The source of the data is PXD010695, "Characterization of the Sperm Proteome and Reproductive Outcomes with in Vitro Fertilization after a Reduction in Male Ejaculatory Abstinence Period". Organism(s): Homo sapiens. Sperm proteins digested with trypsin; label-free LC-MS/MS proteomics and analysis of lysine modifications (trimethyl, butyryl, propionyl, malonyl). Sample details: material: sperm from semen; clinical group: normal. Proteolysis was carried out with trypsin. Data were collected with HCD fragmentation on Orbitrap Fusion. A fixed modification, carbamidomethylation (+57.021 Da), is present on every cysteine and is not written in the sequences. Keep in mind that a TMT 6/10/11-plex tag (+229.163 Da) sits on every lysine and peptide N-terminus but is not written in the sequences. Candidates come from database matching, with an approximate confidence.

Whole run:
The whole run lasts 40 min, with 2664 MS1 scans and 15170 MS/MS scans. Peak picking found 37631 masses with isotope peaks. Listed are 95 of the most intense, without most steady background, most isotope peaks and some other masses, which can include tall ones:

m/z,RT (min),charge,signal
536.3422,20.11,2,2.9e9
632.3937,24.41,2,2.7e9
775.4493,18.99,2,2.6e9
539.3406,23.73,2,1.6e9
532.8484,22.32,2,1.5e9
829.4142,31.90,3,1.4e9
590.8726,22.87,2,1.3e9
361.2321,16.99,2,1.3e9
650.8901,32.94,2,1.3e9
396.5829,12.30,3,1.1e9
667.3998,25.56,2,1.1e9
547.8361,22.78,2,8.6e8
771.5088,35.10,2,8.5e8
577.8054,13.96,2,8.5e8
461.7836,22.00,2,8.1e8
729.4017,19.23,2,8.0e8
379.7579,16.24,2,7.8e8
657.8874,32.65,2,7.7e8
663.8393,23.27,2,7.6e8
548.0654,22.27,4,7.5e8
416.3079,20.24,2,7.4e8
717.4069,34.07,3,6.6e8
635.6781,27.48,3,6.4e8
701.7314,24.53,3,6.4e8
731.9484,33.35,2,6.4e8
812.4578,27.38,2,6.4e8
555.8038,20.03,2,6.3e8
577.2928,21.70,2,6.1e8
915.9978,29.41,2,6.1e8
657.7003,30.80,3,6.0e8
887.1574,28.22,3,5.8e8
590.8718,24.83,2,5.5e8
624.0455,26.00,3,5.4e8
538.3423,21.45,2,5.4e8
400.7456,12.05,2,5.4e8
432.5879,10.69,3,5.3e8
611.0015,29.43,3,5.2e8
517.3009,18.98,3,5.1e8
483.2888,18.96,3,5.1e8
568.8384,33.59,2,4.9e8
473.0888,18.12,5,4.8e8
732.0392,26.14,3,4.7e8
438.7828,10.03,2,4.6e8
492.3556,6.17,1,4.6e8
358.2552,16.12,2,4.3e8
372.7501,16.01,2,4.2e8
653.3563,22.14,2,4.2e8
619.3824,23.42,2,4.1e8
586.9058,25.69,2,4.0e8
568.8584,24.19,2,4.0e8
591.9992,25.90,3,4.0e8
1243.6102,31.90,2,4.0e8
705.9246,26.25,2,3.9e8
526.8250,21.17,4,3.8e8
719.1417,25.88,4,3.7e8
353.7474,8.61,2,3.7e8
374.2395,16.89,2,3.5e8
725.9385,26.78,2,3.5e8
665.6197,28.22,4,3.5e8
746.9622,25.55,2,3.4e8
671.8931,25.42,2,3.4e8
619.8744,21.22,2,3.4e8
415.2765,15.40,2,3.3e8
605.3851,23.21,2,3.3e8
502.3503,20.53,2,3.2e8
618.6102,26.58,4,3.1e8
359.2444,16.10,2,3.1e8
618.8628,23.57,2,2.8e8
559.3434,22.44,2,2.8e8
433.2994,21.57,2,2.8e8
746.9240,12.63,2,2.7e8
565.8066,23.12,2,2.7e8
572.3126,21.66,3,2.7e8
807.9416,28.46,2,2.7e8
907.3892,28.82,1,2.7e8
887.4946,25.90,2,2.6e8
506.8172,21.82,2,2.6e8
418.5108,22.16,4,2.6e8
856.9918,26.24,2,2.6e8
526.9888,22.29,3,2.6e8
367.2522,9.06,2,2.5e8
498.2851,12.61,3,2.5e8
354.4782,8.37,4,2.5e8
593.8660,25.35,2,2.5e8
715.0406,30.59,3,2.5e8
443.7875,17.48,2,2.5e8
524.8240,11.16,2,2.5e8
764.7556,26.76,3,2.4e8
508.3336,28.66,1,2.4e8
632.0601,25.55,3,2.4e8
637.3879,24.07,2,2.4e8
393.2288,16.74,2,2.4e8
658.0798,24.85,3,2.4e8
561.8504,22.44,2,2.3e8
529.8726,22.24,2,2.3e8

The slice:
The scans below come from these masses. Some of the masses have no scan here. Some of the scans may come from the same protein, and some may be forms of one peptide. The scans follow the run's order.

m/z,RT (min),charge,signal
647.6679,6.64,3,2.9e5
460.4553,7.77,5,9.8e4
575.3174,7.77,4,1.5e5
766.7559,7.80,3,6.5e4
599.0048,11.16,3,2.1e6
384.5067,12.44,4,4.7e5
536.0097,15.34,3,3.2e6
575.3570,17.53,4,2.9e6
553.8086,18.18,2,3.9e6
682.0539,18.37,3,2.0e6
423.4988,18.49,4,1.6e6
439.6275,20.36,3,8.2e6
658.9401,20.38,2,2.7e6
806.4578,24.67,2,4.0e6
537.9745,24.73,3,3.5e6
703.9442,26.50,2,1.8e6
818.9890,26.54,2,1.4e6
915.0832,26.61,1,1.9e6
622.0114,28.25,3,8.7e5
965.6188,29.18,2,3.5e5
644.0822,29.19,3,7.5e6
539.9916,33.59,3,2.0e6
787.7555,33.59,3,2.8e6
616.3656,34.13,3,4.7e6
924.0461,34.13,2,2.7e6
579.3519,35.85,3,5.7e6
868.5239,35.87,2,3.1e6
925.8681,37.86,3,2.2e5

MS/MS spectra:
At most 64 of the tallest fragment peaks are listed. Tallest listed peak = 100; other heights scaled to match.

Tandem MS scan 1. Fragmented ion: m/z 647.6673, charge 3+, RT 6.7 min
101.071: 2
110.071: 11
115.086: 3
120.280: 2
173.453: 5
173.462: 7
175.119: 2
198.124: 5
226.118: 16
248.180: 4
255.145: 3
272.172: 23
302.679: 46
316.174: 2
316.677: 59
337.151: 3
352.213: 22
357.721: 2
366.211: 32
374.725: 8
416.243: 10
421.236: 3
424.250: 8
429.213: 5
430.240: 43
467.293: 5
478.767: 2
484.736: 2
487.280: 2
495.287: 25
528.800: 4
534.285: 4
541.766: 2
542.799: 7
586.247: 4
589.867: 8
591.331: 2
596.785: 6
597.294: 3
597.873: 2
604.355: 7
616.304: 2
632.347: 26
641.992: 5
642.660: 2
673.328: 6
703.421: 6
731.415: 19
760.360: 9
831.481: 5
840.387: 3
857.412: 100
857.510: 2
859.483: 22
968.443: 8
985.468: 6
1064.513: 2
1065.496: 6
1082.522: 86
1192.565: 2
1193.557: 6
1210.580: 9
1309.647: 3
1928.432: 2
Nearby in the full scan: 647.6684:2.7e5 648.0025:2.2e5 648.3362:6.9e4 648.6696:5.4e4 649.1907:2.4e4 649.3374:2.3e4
Best hit: GHAHVQPQPSGSQEPR (99%)
Protein: Hydrocephalus-inducing protein homolog (HYDIN, Q4G0P3)
Fragment matches: 175.119 y1; 272.172 y2; 616.304 y5; 673.328 y6; 760.360 y7; 857.412 y8; 429.213 y8++; 985.468 y9; 1082.522 y10; 541.766 y10++; 1210.580 y11; 1309.647 y12; 424.250 b2; 495.287 b3; 632.347 b4; 316.677 b4++; 731.415 b5; 366.211 b5++; 430.240 b6++; 478.767 b7++; 542.799 b8++; 255.145 y2-NH3; 840.387 y8-NH3; 968.443 y9-NH3; 1064.513 y10-H2O; 1065.496 y10-NH3; 1192.565 y11-H2O; 1193.557 y11-NH3; 596.785 y11-H2O++; 421.236 b6-H2O++; 534.285 b8-NH3++; 467.293 a3; 604.355 a4; 703.421 a5; 641.992 parent-NH3+++; 198.124 internal QP-CO; 226.118 internal QP; 586.247 internal PSGSQE; 101.071 imm. Q; 110.071 imm. H

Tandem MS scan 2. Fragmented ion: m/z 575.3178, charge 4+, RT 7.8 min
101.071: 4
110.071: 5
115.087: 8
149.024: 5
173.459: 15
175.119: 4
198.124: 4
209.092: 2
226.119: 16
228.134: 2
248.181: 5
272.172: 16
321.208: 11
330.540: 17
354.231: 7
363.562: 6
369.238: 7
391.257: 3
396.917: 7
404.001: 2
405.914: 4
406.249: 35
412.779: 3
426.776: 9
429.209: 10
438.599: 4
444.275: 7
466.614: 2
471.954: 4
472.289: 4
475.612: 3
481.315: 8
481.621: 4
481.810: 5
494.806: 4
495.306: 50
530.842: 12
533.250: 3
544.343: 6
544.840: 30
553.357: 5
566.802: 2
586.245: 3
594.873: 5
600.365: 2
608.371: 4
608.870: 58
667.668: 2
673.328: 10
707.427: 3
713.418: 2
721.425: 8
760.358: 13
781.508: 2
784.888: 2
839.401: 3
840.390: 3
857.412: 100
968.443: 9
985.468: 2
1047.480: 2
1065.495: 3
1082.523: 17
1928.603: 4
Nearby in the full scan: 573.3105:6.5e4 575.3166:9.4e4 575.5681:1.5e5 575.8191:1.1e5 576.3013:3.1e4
Relative to scan 1, this peptide measures about 357.26 Da heavier. Recurring here: scan 1's y1, y2, y6, y7, y8, y8++, y9 and y10. Moved by the same mass, divided by the ion's charge: that scan's b2 to 781.508 (b3 here), b4++ to 495.306 (b5++ here), b5++ to 544.840 (b6++ here), b6++ to 608.870 (b7++ here), b8++ to 721.425 (b9++ here).
Best hit: KGHAHVQPQPSGSQEPR (99%)
Protein: Hydrocephalus-inducing protein homolog (HYDIN, Q4G0P3)
Fragment matches: 175.119 y1; 272.172 y2; 673.328 y6; 760.358 y7; 857.412 y8; 429.209 y8++; 985.468 y9; 1082.523 y10; 781.508 b3; 391.257 b3++; 426.776 b4++; 495.306 b5++; 330.540 b5+++; 544.840 b6++; 363.562 b6+++; 608.870 b7++; 406.249 b7+++; 438.599 b8+++; 721.425 b9++; 839.401 y8-H2O; 840.390 y8-NH3; 968.443 y9-NH3; 1065.495 y10-NH3; 533.250 y10-NH3++; 198.124 internal QP-CO; 226.119 internal QP; 228.134 internal VQ; 586.245 internal PSGSQE; 101.071 imm. Q; 110.071 imm. H

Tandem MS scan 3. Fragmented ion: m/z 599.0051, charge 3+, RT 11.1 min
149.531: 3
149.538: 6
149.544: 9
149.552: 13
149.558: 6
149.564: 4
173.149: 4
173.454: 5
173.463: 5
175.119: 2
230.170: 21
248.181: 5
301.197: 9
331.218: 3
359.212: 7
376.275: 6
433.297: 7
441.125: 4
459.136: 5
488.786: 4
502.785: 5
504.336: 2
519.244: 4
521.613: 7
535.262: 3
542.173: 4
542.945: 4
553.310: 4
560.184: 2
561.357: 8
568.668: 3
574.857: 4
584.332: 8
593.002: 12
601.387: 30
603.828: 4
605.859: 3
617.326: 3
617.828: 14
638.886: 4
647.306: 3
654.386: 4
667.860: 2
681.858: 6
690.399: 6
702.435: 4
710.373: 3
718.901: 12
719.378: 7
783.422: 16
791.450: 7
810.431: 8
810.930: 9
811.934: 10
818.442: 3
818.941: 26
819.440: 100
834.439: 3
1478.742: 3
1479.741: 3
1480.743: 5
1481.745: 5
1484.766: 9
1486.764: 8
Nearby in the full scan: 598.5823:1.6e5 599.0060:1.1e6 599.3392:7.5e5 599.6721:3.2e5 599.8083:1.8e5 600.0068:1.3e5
Best hit: ECQKTEQGK (99%)
Protein: Probable inactive serine protease 37 (PRSS37, A4D1T9)
Fragment matches: 376.275 y1; 433.297 y2; 561.357 y3; 690.399 y4; 791.450 y5; 574.857 y6++; 638.886 y7++; 718.901 y8++; 359.212 b1; 519.244 b2; 647.306 b3; 502.785 b4++; 553.310 b5++; 617.828 b6++; 681.858 b7++; 710.373 b8++; 331.218 a1; 593.002 parent-H2O+++; 230.170 tag ion

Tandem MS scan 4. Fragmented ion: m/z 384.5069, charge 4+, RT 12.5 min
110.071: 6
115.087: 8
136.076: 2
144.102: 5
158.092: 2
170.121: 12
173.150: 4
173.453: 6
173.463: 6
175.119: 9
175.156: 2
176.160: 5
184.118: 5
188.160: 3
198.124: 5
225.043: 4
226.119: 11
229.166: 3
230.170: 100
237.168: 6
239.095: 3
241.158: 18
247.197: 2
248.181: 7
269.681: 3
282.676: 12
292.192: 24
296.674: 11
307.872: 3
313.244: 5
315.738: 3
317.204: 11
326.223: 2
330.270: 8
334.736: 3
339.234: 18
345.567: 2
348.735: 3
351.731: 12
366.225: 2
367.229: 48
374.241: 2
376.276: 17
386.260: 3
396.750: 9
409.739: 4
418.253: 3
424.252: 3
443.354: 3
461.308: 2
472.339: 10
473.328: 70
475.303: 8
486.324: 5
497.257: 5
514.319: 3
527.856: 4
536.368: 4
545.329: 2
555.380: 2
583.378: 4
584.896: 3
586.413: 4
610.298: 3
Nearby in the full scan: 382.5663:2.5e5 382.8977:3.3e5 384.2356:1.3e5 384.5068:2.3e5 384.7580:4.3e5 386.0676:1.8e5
Best hit: HPQKLPK (99%)
Protein: Transforming growth factor beta receptor type 3 (TGFBR3, Q03167)
Fragment matches: 376.276 y1; 473.328 y2; 237.168 y2++; 586.413 y3; 472.339 y4++; 536.368 y5++; 584.896 y6++; 367.229 b1; 184.118 b1++; 296.674 b3++; 475.303 b4++; 317.204 b4+++; 527.856 y5-NH3++; 339.234 a1; 583.378 internal PQK; 110.071 imm. H; 230.170 tag ion

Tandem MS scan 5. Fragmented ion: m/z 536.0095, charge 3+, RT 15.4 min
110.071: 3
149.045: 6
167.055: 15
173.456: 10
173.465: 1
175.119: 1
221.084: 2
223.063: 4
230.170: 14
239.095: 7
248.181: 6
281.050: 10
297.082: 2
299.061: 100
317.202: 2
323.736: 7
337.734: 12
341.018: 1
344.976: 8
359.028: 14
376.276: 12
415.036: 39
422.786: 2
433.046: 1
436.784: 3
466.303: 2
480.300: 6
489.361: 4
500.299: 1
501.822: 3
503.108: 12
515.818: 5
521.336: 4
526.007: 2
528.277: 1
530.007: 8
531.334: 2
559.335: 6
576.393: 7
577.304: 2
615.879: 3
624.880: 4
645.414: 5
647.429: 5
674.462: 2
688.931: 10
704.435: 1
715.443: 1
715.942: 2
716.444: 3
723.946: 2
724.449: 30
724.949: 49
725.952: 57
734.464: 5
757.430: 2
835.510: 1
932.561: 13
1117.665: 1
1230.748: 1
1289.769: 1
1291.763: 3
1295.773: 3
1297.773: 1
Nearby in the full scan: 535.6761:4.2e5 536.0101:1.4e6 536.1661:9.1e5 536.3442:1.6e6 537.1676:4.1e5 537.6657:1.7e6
Best hit: SKPTSASLK (99%)
Protein: Golgi-associated RAB2 interactor protein 5B (GARIN5B, Q8N5Q1)
Fragment matches: 376.276 y1; 489.361 y2; 576.393 y3; 647.429 y4; 734.464 y5; 835.510 y6; 932.561 y7; 645.414 y8++; 317.202 b1; 674.462 b2; 337.734 b2++; 436.784 b4++; 480.300 b5++; 515.818 b6++; 1117.665 b7; 559.335 b7++; 1230.748 b8; 615.879 b8++; 530.007 parent-H2O+++; 230.170 tag ion

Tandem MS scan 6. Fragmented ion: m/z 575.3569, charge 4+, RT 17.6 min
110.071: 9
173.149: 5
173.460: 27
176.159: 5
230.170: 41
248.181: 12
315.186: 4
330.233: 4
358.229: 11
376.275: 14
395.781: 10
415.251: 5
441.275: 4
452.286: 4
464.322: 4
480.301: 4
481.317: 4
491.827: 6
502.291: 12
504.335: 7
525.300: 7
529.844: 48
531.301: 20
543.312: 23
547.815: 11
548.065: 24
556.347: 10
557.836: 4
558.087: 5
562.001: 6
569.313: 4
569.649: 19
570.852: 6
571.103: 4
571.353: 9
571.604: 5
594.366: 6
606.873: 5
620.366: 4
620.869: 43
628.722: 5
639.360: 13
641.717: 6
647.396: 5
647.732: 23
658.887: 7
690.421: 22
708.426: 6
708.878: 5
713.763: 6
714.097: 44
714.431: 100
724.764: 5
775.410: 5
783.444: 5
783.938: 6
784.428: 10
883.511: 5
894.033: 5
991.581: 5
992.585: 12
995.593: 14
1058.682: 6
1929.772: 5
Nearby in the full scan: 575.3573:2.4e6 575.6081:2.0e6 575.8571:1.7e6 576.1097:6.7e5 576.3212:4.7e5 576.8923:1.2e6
Best hit: QGPIKEEPPMKK (99%)
Protein: Hydrocephalus-inducing protein homolog (HYDIN, Q4G0P3)
Fragment matches: 376.275 y1; 481.317 y4++; 1058.682 y5; 529.844 y5++; 594.366 y6++; 658.887 y7++; 628.722 y10+++; 647.732 y11+++; 358.229 b1; 415.251 b2; 491.827 b5++; 556.347 b6++; 620.869 b7++; 783.444 b10++; 641.717 b11+++; 330.233 a1; 570.852 parent-H2O++++; 571.103 parent-NH3++++; 230.170 tag ion; 571.353 parent-NH3++++ M+1; 571.604 parent-NH3++++ M+2

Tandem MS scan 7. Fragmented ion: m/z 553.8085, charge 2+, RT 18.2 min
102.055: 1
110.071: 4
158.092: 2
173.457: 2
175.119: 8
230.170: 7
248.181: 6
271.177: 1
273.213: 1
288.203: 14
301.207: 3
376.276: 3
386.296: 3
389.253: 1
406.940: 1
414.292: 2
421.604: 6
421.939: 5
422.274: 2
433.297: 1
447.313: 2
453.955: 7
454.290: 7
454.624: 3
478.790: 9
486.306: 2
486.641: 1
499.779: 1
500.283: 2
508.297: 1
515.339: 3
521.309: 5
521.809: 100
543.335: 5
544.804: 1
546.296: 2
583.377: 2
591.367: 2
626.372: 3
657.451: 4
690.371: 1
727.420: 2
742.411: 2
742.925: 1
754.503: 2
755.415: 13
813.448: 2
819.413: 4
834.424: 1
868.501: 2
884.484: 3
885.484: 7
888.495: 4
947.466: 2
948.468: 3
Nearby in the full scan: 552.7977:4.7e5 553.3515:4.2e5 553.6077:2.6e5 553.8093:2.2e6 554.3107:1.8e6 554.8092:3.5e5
Best hit: AIEM[+15.9949]ELR (99%)
Protein: Dynactin subunit 1 (DCTN1, Q14203)
Fragment matches: 175.119 y1; 288.203 y2; 301.207 b1; 414.292 b2; 543.335 b3; 690.371 b4; 819.413 b5; 158.092 y1-NH3; 271.177 y2-NH3; 500.283 y4-CH4SO; 742.411 y6-CH4SO; 626.372 b4-CH4SO; 755.415 b5-CH4SO; 868.501 b6-CH4SO; 273.213 a1; 386.296 a2; 515.339 a3; 521.809 parent-CH4SO++; 544.804 parent-H2O++; 102.055 imm. E; 230.170 tag ion

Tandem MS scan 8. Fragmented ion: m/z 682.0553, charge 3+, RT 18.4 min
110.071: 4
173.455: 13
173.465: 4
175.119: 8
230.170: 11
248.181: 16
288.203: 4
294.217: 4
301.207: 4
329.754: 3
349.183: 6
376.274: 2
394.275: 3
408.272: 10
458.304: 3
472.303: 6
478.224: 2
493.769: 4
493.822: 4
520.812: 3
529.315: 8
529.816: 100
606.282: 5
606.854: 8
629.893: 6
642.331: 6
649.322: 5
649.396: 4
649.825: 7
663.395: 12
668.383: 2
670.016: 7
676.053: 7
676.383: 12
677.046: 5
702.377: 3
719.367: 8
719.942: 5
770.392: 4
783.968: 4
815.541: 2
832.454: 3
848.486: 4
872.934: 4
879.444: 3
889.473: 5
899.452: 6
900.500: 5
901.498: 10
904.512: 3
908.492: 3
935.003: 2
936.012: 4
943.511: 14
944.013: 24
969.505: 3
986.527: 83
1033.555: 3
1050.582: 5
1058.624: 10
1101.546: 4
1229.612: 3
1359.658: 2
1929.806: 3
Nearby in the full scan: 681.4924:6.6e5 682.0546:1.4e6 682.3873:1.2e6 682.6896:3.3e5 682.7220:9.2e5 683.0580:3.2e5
Best hit: KVEQDPGLLQESSR (99%)
Protein: Envoplakin (EVPL, Q92817)
Fragment matches: 175.119 y1; 349.183 y3; 478.224 y4; 606.282 y5; 719.367 y6; 832.454 y7; 889.473 y8; 986.527 y9; 493.769 y9++; 1101.546 y10; 1229.612 y11; 294.217 b1++; 815.541 b3; 408.272 b3++; 472.303 b4++; 1058.624 b5; 529.816 b5++; 606.854 b7++; 663.395 b8++; 719.942 b9++; 783.968 b10++; 848.486 b11++; 969.505 y9-NH3; 520.812 b5-H2O++; 676.053 parent-H2O+++; 676.383 parent-NH3+++; 230.170 tag ion

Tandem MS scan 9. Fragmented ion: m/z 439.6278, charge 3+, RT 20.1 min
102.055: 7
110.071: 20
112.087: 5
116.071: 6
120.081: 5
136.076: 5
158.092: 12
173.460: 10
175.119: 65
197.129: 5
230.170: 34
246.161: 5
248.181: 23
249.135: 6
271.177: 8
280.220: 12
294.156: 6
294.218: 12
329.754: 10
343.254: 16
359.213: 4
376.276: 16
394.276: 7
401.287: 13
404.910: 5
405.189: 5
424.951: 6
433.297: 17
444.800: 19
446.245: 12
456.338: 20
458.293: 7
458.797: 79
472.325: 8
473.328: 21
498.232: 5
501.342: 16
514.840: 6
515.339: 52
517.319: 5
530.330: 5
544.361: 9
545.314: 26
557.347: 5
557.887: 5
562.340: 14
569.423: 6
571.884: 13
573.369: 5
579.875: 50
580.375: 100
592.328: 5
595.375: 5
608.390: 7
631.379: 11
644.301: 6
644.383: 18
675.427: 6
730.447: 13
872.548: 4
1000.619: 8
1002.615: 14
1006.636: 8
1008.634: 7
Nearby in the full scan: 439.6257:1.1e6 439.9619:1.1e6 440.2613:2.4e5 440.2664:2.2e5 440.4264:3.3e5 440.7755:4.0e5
Best hit: KVTELLR (85%); else KLSELLR (15%)
Protein: Syntaxin-binding protein 2 (STXBP2, Q15833)
Fragment matches, assuming the first: 175.119 y1; 401.287 y3; 530.330 y4; 631.379 y5; 730.447 y6; 294.218 b1++; 394.276 b3++; 458.797 b4++; 515.339 b5++; 571.884 b6++; 158.092 y1-NH3; 271.177 y2-NH3; 102.055 imm. E; 112.087 imm. R-NH3; 230.170 tag ion

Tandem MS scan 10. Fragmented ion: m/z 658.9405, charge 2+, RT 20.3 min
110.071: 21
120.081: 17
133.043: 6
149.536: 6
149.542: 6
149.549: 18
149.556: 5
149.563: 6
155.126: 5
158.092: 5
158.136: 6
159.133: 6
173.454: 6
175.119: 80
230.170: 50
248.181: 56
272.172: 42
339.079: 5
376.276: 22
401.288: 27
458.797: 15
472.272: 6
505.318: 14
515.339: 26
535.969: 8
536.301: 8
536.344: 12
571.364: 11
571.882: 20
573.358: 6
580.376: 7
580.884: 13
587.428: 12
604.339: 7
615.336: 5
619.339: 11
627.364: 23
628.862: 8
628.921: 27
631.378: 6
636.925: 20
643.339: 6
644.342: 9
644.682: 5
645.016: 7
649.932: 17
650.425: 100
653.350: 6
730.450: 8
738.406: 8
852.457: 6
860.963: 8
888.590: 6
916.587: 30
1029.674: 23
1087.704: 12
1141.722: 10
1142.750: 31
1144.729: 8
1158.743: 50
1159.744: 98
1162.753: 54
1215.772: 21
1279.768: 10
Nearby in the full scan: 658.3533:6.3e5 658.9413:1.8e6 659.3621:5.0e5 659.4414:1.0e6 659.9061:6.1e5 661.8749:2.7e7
The same neutral mass as scan 9, in a different charge state and at about the same time. Shared peaks include that scan's b4++, b5++, b6++, y1, y3, y5 and y6.
Best hit: KVTELLR (80%); else KLSELLR (15%)
Protein: Syntaxin-binding protein 2 (STXBP2, Q15833), if the peptide is right
Fragment matches, assuming the first: 175.119 y1; 401.288 y3; 631.378 y5; 730.450 y6; 587.428 b1; 916.587 b4; 458.797 b4++; 1029.674 b5; 515.339 b5++; 1142.750 b6; 571.882 b6++; 158.092 y1-NH3; 888.590 a4; 649.932 parent-H2O++; 650.425 parent-NH3++; 230.170 tag ion

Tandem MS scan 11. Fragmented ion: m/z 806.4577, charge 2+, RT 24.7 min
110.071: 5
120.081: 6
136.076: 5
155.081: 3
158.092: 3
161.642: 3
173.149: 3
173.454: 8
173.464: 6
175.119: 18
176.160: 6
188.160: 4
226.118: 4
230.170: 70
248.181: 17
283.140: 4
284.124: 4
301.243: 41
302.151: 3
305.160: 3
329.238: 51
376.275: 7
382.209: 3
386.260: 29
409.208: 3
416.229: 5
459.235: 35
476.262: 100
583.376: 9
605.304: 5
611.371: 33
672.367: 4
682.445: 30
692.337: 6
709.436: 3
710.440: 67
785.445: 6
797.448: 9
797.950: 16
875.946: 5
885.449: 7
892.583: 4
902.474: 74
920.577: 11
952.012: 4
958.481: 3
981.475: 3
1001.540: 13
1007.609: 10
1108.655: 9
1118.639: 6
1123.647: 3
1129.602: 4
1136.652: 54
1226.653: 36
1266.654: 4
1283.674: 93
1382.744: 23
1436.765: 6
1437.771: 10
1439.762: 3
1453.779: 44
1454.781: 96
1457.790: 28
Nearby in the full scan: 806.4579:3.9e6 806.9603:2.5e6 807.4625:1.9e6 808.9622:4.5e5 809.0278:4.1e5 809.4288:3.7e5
Best hit: VGPQVPLSEPGFR (99%)
Protein: Epidermal growth factor receptor kinase substrate 8-like protein 2 (EPS8L2, Q9H6S3)
Fragment matches: 175.119 y1; 476.262 y4; 605.304 y5; 692.337 y6; 902.474 y8; 1001.540 y9; 1129.602 y10; 1226.653 y11; 1283.674 y12; 329.238 b1; 386.260 b2; 611.371 b4; 710.440 b5; 920.577 b7; 1007.609 b8; 1136.652 b9; 158.092 y1-NH3; 305.160 y2-NH3; 459.235 y4-NH3; 885.449 y8-NH3; 1266.654 y12-NH3; 1118.639 b9-H2O; 301.243 a1; 583.376 a4; 682.445 a5; 892.583 a7; 1108.655 a9; 797.448 parent-H2O++; 797.950 parent-NH3++; 155.081 internal GP; 226.118 internal PQ; 283.140 internal GPQ; 284.124 internal EPG; 302.151 internal PGF; 382.209 internal GPQV; 120.081 imm. F; 230.170 tag ion

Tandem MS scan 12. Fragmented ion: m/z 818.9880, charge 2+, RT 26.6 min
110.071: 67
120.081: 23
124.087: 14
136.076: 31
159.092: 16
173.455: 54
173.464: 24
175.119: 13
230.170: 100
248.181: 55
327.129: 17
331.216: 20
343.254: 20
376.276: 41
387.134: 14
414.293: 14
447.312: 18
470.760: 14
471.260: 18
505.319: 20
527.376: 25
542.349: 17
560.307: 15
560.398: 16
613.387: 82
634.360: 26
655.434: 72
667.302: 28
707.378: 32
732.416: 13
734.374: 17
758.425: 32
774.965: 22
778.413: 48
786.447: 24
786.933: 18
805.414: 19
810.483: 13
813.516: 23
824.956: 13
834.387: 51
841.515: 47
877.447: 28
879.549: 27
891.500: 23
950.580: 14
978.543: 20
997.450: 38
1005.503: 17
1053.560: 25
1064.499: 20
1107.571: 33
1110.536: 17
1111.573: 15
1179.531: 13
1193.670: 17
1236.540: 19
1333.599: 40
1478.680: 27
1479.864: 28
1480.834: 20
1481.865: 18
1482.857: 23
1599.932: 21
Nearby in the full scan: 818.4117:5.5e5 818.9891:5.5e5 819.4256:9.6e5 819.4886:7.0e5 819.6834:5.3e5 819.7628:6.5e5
Best hit: TIAQDYGVLKA (55%); else other (45%)
Protein: Peroxiredoxin-1 (PRDX1, Q06830), if the peptide is right
Fragment matches: 447.312 y2; 560.398 y3; 879.549 y6; 1193.670 y9; 331.216 b1; 758.425 b5; 136.076 imm. Y; 230.170 tag ion

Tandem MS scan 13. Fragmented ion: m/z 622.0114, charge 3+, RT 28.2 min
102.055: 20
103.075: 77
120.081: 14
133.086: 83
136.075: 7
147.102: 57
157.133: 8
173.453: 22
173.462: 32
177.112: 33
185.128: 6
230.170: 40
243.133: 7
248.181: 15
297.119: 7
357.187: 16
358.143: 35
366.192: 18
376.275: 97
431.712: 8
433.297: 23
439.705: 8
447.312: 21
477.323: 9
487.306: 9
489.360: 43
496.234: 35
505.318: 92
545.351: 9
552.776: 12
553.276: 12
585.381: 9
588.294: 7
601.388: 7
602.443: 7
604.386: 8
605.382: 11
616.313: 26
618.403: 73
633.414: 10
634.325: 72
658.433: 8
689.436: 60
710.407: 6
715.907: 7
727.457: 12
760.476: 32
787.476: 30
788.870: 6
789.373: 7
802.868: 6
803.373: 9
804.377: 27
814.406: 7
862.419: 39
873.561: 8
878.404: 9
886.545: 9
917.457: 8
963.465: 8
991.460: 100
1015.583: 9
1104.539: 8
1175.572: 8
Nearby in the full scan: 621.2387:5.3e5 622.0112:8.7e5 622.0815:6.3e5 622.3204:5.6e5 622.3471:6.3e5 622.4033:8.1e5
Best hit: DTTSPMELAALEK (99%)
Protein: Phosphofurin acidic cluster sorting protein 1 (PACS1, Q6VY07)
Fragment matches: 376.275 y1; 505.318 y2; 618.403 y3; 689.436 y4; 760.476 y5; 873.561 y6; 634.325 b4; 862.419 b6; 991.460 b7; 1104.539 b8; 1175.572 b9; 487.306 y2-H2O; 616.313 b4-H2O; 963.465 a7; 157.133 internal LA-CO; 185.128 internal LA; 243.133 internal EL; 358.143 internal PME; 102.055 imm. E; 230.170 tag ion

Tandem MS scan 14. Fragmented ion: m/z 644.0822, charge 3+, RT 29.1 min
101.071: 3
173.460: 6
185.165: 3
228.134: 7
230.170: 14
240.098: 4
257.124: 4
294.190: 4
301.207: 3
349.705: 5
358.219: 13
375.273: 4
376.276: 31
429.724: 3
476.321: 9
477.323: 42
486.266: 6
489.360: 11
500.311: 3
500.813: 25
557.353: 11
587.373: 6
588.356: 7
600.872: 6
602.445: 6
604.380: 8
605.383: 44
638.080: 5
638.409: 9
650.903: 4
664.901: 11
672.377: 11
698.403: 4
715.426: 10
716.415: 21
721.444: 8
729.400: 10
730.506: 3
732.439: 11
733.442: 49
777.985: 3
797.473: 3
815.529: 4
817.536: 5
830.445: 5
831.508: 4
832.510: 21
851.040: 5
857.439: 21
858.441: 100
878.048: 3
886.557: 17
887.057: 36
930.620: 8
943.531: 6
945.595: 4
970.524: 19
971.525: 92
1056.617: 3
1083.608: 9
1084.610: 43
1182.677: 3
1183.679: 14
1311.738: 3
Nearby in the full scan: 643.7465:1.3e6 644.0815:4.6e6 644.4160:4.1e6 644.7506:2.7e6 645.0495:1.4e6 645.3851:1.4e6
Best hit: ANIKDLSQILK (99%)
Protein: Syntaxin-binding protein 2 (STXBP2, Q15833)
Fragment matches: 376.276 y1; 489.360 y2; 602.445 y3; 730.506 y4; 817.536 y5; 930.620 y6; 301.207 b1; 500.813 b5++; 557.353 b6++; 600.872 b7++; 664.901 b8++; 721.444 b9++; 777.985 b10++; 638.080 parent-H2O+++; 638.409 parent-NH3+++; 101.071 imm. Q; 230.170 tag ion

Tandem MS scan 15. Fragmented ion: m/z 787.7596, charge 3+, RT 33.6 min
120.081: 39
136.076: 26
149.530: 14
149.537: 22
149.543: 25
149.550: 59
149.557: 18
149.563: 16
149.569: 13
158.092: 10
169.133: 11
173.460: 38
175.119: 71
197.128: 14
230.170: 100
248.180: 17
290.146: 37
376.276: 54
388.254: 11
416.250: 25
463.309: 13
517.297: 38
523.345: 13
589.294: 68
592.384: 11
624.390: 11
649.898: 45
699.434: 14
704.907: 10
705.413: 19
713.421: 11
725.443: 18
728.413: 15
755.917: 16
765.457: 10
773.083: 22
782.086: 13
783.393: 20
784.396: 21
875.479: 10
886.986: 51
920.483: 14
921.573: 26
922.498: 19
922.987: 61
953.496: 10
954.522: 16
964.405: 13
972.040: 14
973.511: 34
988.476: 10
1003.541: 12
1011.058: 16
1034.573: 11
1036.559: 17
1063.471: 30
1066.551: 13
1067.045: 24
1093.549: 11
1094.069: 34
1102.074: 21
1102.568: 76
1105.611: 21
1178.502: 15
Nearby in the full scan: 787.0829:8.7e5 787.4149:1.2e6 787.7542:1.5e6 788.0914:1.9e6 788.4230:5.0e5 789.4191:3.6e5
Best hit: WTPVIKDVMEDAVEDR (99%)
Protein: Syntaxin-binding protein 2 (STXBP2, Q15833)
Fragment matches: 175.119 y1; 290.146 y2; 589.294 y5; 964.405 y8; 1063.471 y9; 1178.502 y10; 922.987 y14++; 973.511 y15++; 416.250 b1; 517.297 b2; 713.421 b4; 592.384 b6++; 649.898 b7++; 699.434 b8++; 886.986 b11++; 922.498 b12++; 972.040 b13++; 1036.559 b14++; 1094.069 b15++; 158.092 y1-NH3; 388.254 a1; 782.086 parent-NH3+++; 169.133 internal PV-CO; 197.128 internal PV; 230.170 tag ion

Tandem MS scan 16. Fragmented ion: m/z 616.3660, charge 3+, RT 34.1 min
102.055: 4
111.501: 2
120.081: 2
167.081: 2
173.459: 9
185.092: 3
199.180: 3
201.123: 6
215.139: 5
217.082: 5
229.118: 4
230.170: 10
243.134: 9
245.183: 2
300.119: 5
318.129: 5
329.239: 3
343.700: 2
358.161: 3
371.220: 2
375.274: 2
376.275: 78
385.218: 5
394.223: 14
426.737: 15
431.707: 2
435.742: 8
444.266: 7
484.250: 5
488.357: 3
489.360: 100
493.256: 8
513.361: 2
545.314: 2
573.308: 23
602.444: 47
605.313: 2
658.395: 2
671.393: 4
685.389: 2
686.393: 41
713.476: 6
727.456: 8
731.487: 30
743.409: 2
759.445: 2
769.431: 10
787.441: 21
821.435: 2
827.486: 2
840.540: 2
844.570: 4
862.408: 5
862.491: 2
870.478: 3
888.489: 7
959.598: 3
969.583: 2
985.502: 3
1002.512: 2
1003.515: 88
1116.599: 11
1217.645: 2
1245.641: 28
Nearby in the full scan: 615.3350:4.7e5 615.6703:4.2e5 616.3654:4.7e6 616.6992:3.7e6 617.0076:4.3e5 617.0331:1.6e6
Best hit: VDELTTDLEILK (99%)
Protein: Dynactin subunit 1 (DCTN1, Q14203)
Fragment matches: 376.275 y1; 489.360 y2; 245.183 y2++; 602.444 y3; 731.487 y4; 844.570 y5; 959.598 y6; 329.239 b1; 444.266 b2; 573.308 b3; 686.393 b4; 787.441 b5; 888.489 b6; 1003.515 b7; 1116.599 b8; 1245.641 b9; 713.476 y4-H2O; 769.431 b5-H2O; 870.478 b6-H2O; 985.502 b7-H2O; 545.314 a3; 658.395 a4; 759.445 a5; 1217.645 a9; 201.123 internal DL-CO; 215.139 internal LT; 217.082 internal TD; 229.118 internal DL; 243.134 internal EL; 300.119 internal TTD-H2O; 318.129 internal TTD; 358.161 internal DEL; 102.055 imm. E; 230.170 tag ion

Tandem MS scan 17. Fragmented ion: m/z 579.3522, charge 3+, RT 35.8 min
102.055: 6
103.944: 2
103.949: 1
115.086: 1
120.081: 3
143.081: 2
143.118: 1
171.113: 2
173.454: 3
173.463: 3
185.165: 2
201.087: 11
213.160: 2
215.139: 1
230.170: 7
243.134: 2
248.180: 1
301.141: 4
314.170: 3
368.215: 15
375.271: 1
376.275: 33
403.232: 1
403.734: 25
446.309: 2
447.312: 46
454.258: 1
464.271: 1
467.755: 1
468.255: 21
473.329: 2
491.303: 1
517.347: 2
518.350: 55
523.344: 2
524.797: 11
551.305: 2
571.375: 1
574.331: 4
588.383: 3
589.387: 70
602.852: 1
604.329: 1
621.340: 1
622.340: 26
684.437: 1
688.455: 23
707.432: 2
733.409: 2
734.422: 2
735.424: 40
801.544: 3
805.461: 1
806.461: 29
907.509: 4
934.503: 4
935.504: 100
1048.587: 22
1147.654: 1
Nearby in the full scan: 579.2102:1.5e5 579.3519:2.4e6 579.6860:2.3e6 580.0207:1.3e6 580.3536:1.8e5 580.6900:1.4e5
Best hit: SFSALAELVAAAK (99%)
Protein: Conserved oligomeric Golgi complex subunit 2 (COG2, Q14746)
Fragment matches: 376.275 y1; 447.312 y2; 518.350 y3; 589.387 y4; 688.455 y5; 801.544 y6; 464.271 b2; 551.305 b3; 622.340 b4; 735.424 b5; 806.461 b6; 935.504 b7; 1048.587 b8; 1147.654 b9; 571.375 y4-H2O; 604.329 b4-H2O; 707.432 a5; 907.509 a7; 115.086 internal AA-CO; 143.081 internal AA; 143.118 internal VA-CO; 171.113 internal VA; 185.165 internal LV-CO; 201.087 internal AE; 213.160 internal LV; 215.139 internal EL-CO; 243.134 internal EL; 314.170 internal LAE; 102.055 imm. E; 120.081 imm. F; 230.170 tag ion

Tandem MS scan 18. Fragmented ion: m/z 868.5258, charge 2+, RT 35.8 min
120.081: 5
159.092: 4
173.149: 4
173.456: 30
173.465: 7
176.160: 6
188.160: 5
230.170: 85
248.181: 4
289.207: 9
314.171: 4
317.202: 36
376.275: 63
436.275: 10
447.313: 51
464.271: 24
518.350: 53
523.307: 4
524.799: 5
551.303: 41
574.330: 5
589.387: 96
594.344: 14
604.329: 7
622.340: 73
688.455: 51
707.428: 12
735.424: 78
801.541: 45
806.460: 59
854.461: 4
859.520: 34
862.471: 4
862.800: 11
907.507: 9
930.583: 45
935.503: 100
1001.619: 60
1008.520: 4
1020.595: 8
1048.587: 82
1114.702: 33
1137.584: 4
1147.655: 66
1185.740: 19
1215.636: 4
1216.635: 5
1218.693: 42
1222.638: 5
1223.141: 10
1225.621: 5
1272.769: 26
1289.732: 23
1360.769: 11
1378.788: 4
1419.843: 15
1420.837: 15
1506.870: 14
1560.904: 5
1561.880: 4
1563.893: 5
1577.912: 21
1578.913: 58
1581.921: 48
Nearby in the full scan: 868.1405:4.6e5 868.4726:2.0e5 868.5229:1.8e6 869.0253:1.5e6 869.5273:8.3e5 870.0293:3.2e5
Same neutral mass as scan 17, at another charge and at about the same time. Shared peaks include that scan's b8, b9, y1, y2, y3, y4, y5 and y6.
Best hit: SFSALAELVAAAK (99%)
Protein: Conserved oligomeric Golgi complex subunit 2 (COG2, Q14746)
Fragment matches: 376.275 y1; 447.313 y2; 518.350 y3; 589.387 y4; 688.455 y5; 801.541 y6; 930.583 y7; 1001.619 y8; 1114.702 y9; 1185.740 y10; 1272.769 y11; 1419.843 y12; 317.202 b1; 464.271 b2; 551.303 b3; 622.340 b4; 735.424 b5; 806.460 b6; 935.503 b7; 1048.587 b8; 1147.655 b9; 1218.693 b10; 1289.732 b11; 1360.769 b12; 604.329 b4-H2O; 289.207 a1; 436.275 a2; 523.307 a3; 594.344 a4; 707.428 a5; 907.507 a7; 1020.595 a8; 859.520 parent-H2O++; 314.171 internal LAE; 120.081 imm. F; 230.170 tag ion; 1420.837 y12 M+1

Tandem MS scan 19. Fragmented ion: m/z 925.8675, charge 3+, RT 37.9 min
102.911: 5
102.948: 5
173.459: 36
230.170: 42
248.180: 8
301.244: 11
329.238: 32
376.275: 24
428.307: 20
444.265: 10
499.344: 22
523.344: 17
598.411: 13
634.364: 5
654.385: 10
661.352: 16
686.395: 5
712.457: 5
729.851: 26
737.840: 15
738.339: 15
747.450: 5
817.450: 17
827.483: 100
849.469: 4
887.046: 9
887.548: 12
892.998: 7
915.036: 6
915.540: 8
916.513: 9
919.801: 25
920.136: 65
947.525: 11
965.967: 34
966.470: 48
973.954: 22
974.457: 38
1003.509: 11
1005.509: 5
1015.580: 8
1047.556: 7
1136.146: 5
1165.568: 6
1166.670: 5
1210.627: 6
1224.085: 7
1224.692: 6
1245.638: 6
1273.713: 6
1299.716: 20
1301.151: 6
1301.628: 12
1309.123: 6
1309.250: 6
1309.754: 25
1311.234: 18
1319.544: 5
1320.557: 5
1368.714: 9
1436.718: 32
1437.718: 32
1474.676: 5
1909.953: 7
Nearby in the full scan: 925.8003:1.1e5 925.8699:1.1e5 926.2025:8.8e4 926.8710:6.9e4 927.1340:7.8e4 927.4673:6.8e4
Compared with scan 16, the neutral mass is about 928.50 Da heavier. Shared peaks include scan 16's b1, b2, b4, b7, b9 and y1.
Best hit: VDELTTDLEILKAEIEEK (90%)
Protein: Dynactin subunit 1 (DCTN1, Q14203)
Fragment matches: 376.275 y1; 634.364 y3; 747.450 y4; 947.525 y6; 887.046 y11++; 1166.670 y16++; 329.238 b1; 444.265 b2; 686.395 b4; 1003.509 b7; 1245.638 b9; 915.036 b12++; 1136.146 b16++; 301.244 a1; 230.170 tag ion; 887.548 y11++ M+1; 915.540 b12++ M+1

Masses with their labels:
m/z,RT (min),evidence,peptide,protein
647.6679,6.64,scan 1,GHAHVQPQPSGSQEPR,HYDIN
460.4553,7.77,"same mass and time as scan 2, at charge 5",KGHAHVQPQPSGSQEPR,HYDIN
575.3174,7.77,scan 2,KGHAHVQPQPSGSQEPR,HYDIN
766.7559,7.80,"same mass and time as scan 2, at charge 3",KGHAHVQPQPSGSQEPR,HYDIN
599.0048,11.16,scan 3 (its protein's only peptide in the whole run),ECQKTEQGK,PRSS37 (rests on one peptide)
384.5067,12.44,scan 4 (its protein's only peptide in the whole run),HPQKLPK,TGFBR3 (rests on one peptide)
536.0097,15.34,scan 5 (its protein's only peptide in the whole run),SKPTSASLK,GARIN5B (rests on one peptide)
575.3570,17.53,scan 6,QGPIKEEPPMKK,HYDIN
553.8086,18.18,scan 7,AIEM[+15.9949]ELR,DCTN1
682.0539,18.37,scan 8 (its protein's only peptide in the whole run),KVEQDPGLLQESSR,EVPL (rests on one peptide)
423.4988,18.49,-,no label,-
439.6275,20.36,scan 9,KVTELLR,STXBP2
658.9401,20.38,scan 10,KVTELLR (uncertain),"STXBP2, if the peptide is right"
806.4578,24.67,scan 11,VGPQVPLSEPGFR,EPS8L2
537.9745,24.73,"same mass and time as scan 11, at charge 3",VGPQVPLSEPGFR,EPS8L2
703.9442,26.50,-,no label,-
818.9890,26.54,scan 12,TIAQDYGVLKA (uncertain),"PRDX1, if the peptide is right"
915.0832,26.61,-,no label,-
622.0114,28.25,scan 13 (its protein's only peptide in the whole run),DTTSPMELAALEK,PACS1 (rests on one peptide)
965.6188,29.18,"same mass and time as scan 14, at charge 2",ANIKDLSQILK,STXBP2
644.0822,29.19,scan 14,ANIKDLSQILK,STXBP2
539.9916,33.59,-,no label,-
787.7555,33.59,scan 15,WTPVIKDVMEDAVEDR,STXBP2
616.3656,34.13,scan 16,VDELTTDLEILK,DCTN1
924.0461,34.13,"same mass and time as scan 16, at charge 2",VDELTTDLEILK,DCTN1
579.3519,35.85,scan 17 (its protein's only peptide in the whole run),SFSALAELVAAAK,COG2 (rests on one peptide)
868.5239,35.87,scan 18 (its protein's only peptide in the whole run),SFSALAELVAAAK,COG2 (rests on one peptide)
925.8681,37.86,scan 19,VDELTTDLEILKAEIEEK,DCTN1

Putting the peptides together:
- Scans 1, 2 and 6: 3 peptides of Hydrocephalus-inducing protein homolog (HYDIN, Q4G0P3). These scans cover residues 964-980 and 2368-2379 of its 5121 residues.
- Scans 7, 16 and 19: 3 peptides of Dynactin subunit 1 (DCTN1, Q14203). These scans cover residues 332-349 and 568-574 of its 1278 residues.
- Scans 9, 14 and 15: 3 peptides of Syntaxin-binding protein 2 (STXBP2, Q15833). These scans cover residues 302-308, 321-331 and 475-490 of its 593 residues. Scan 10 may belong here too.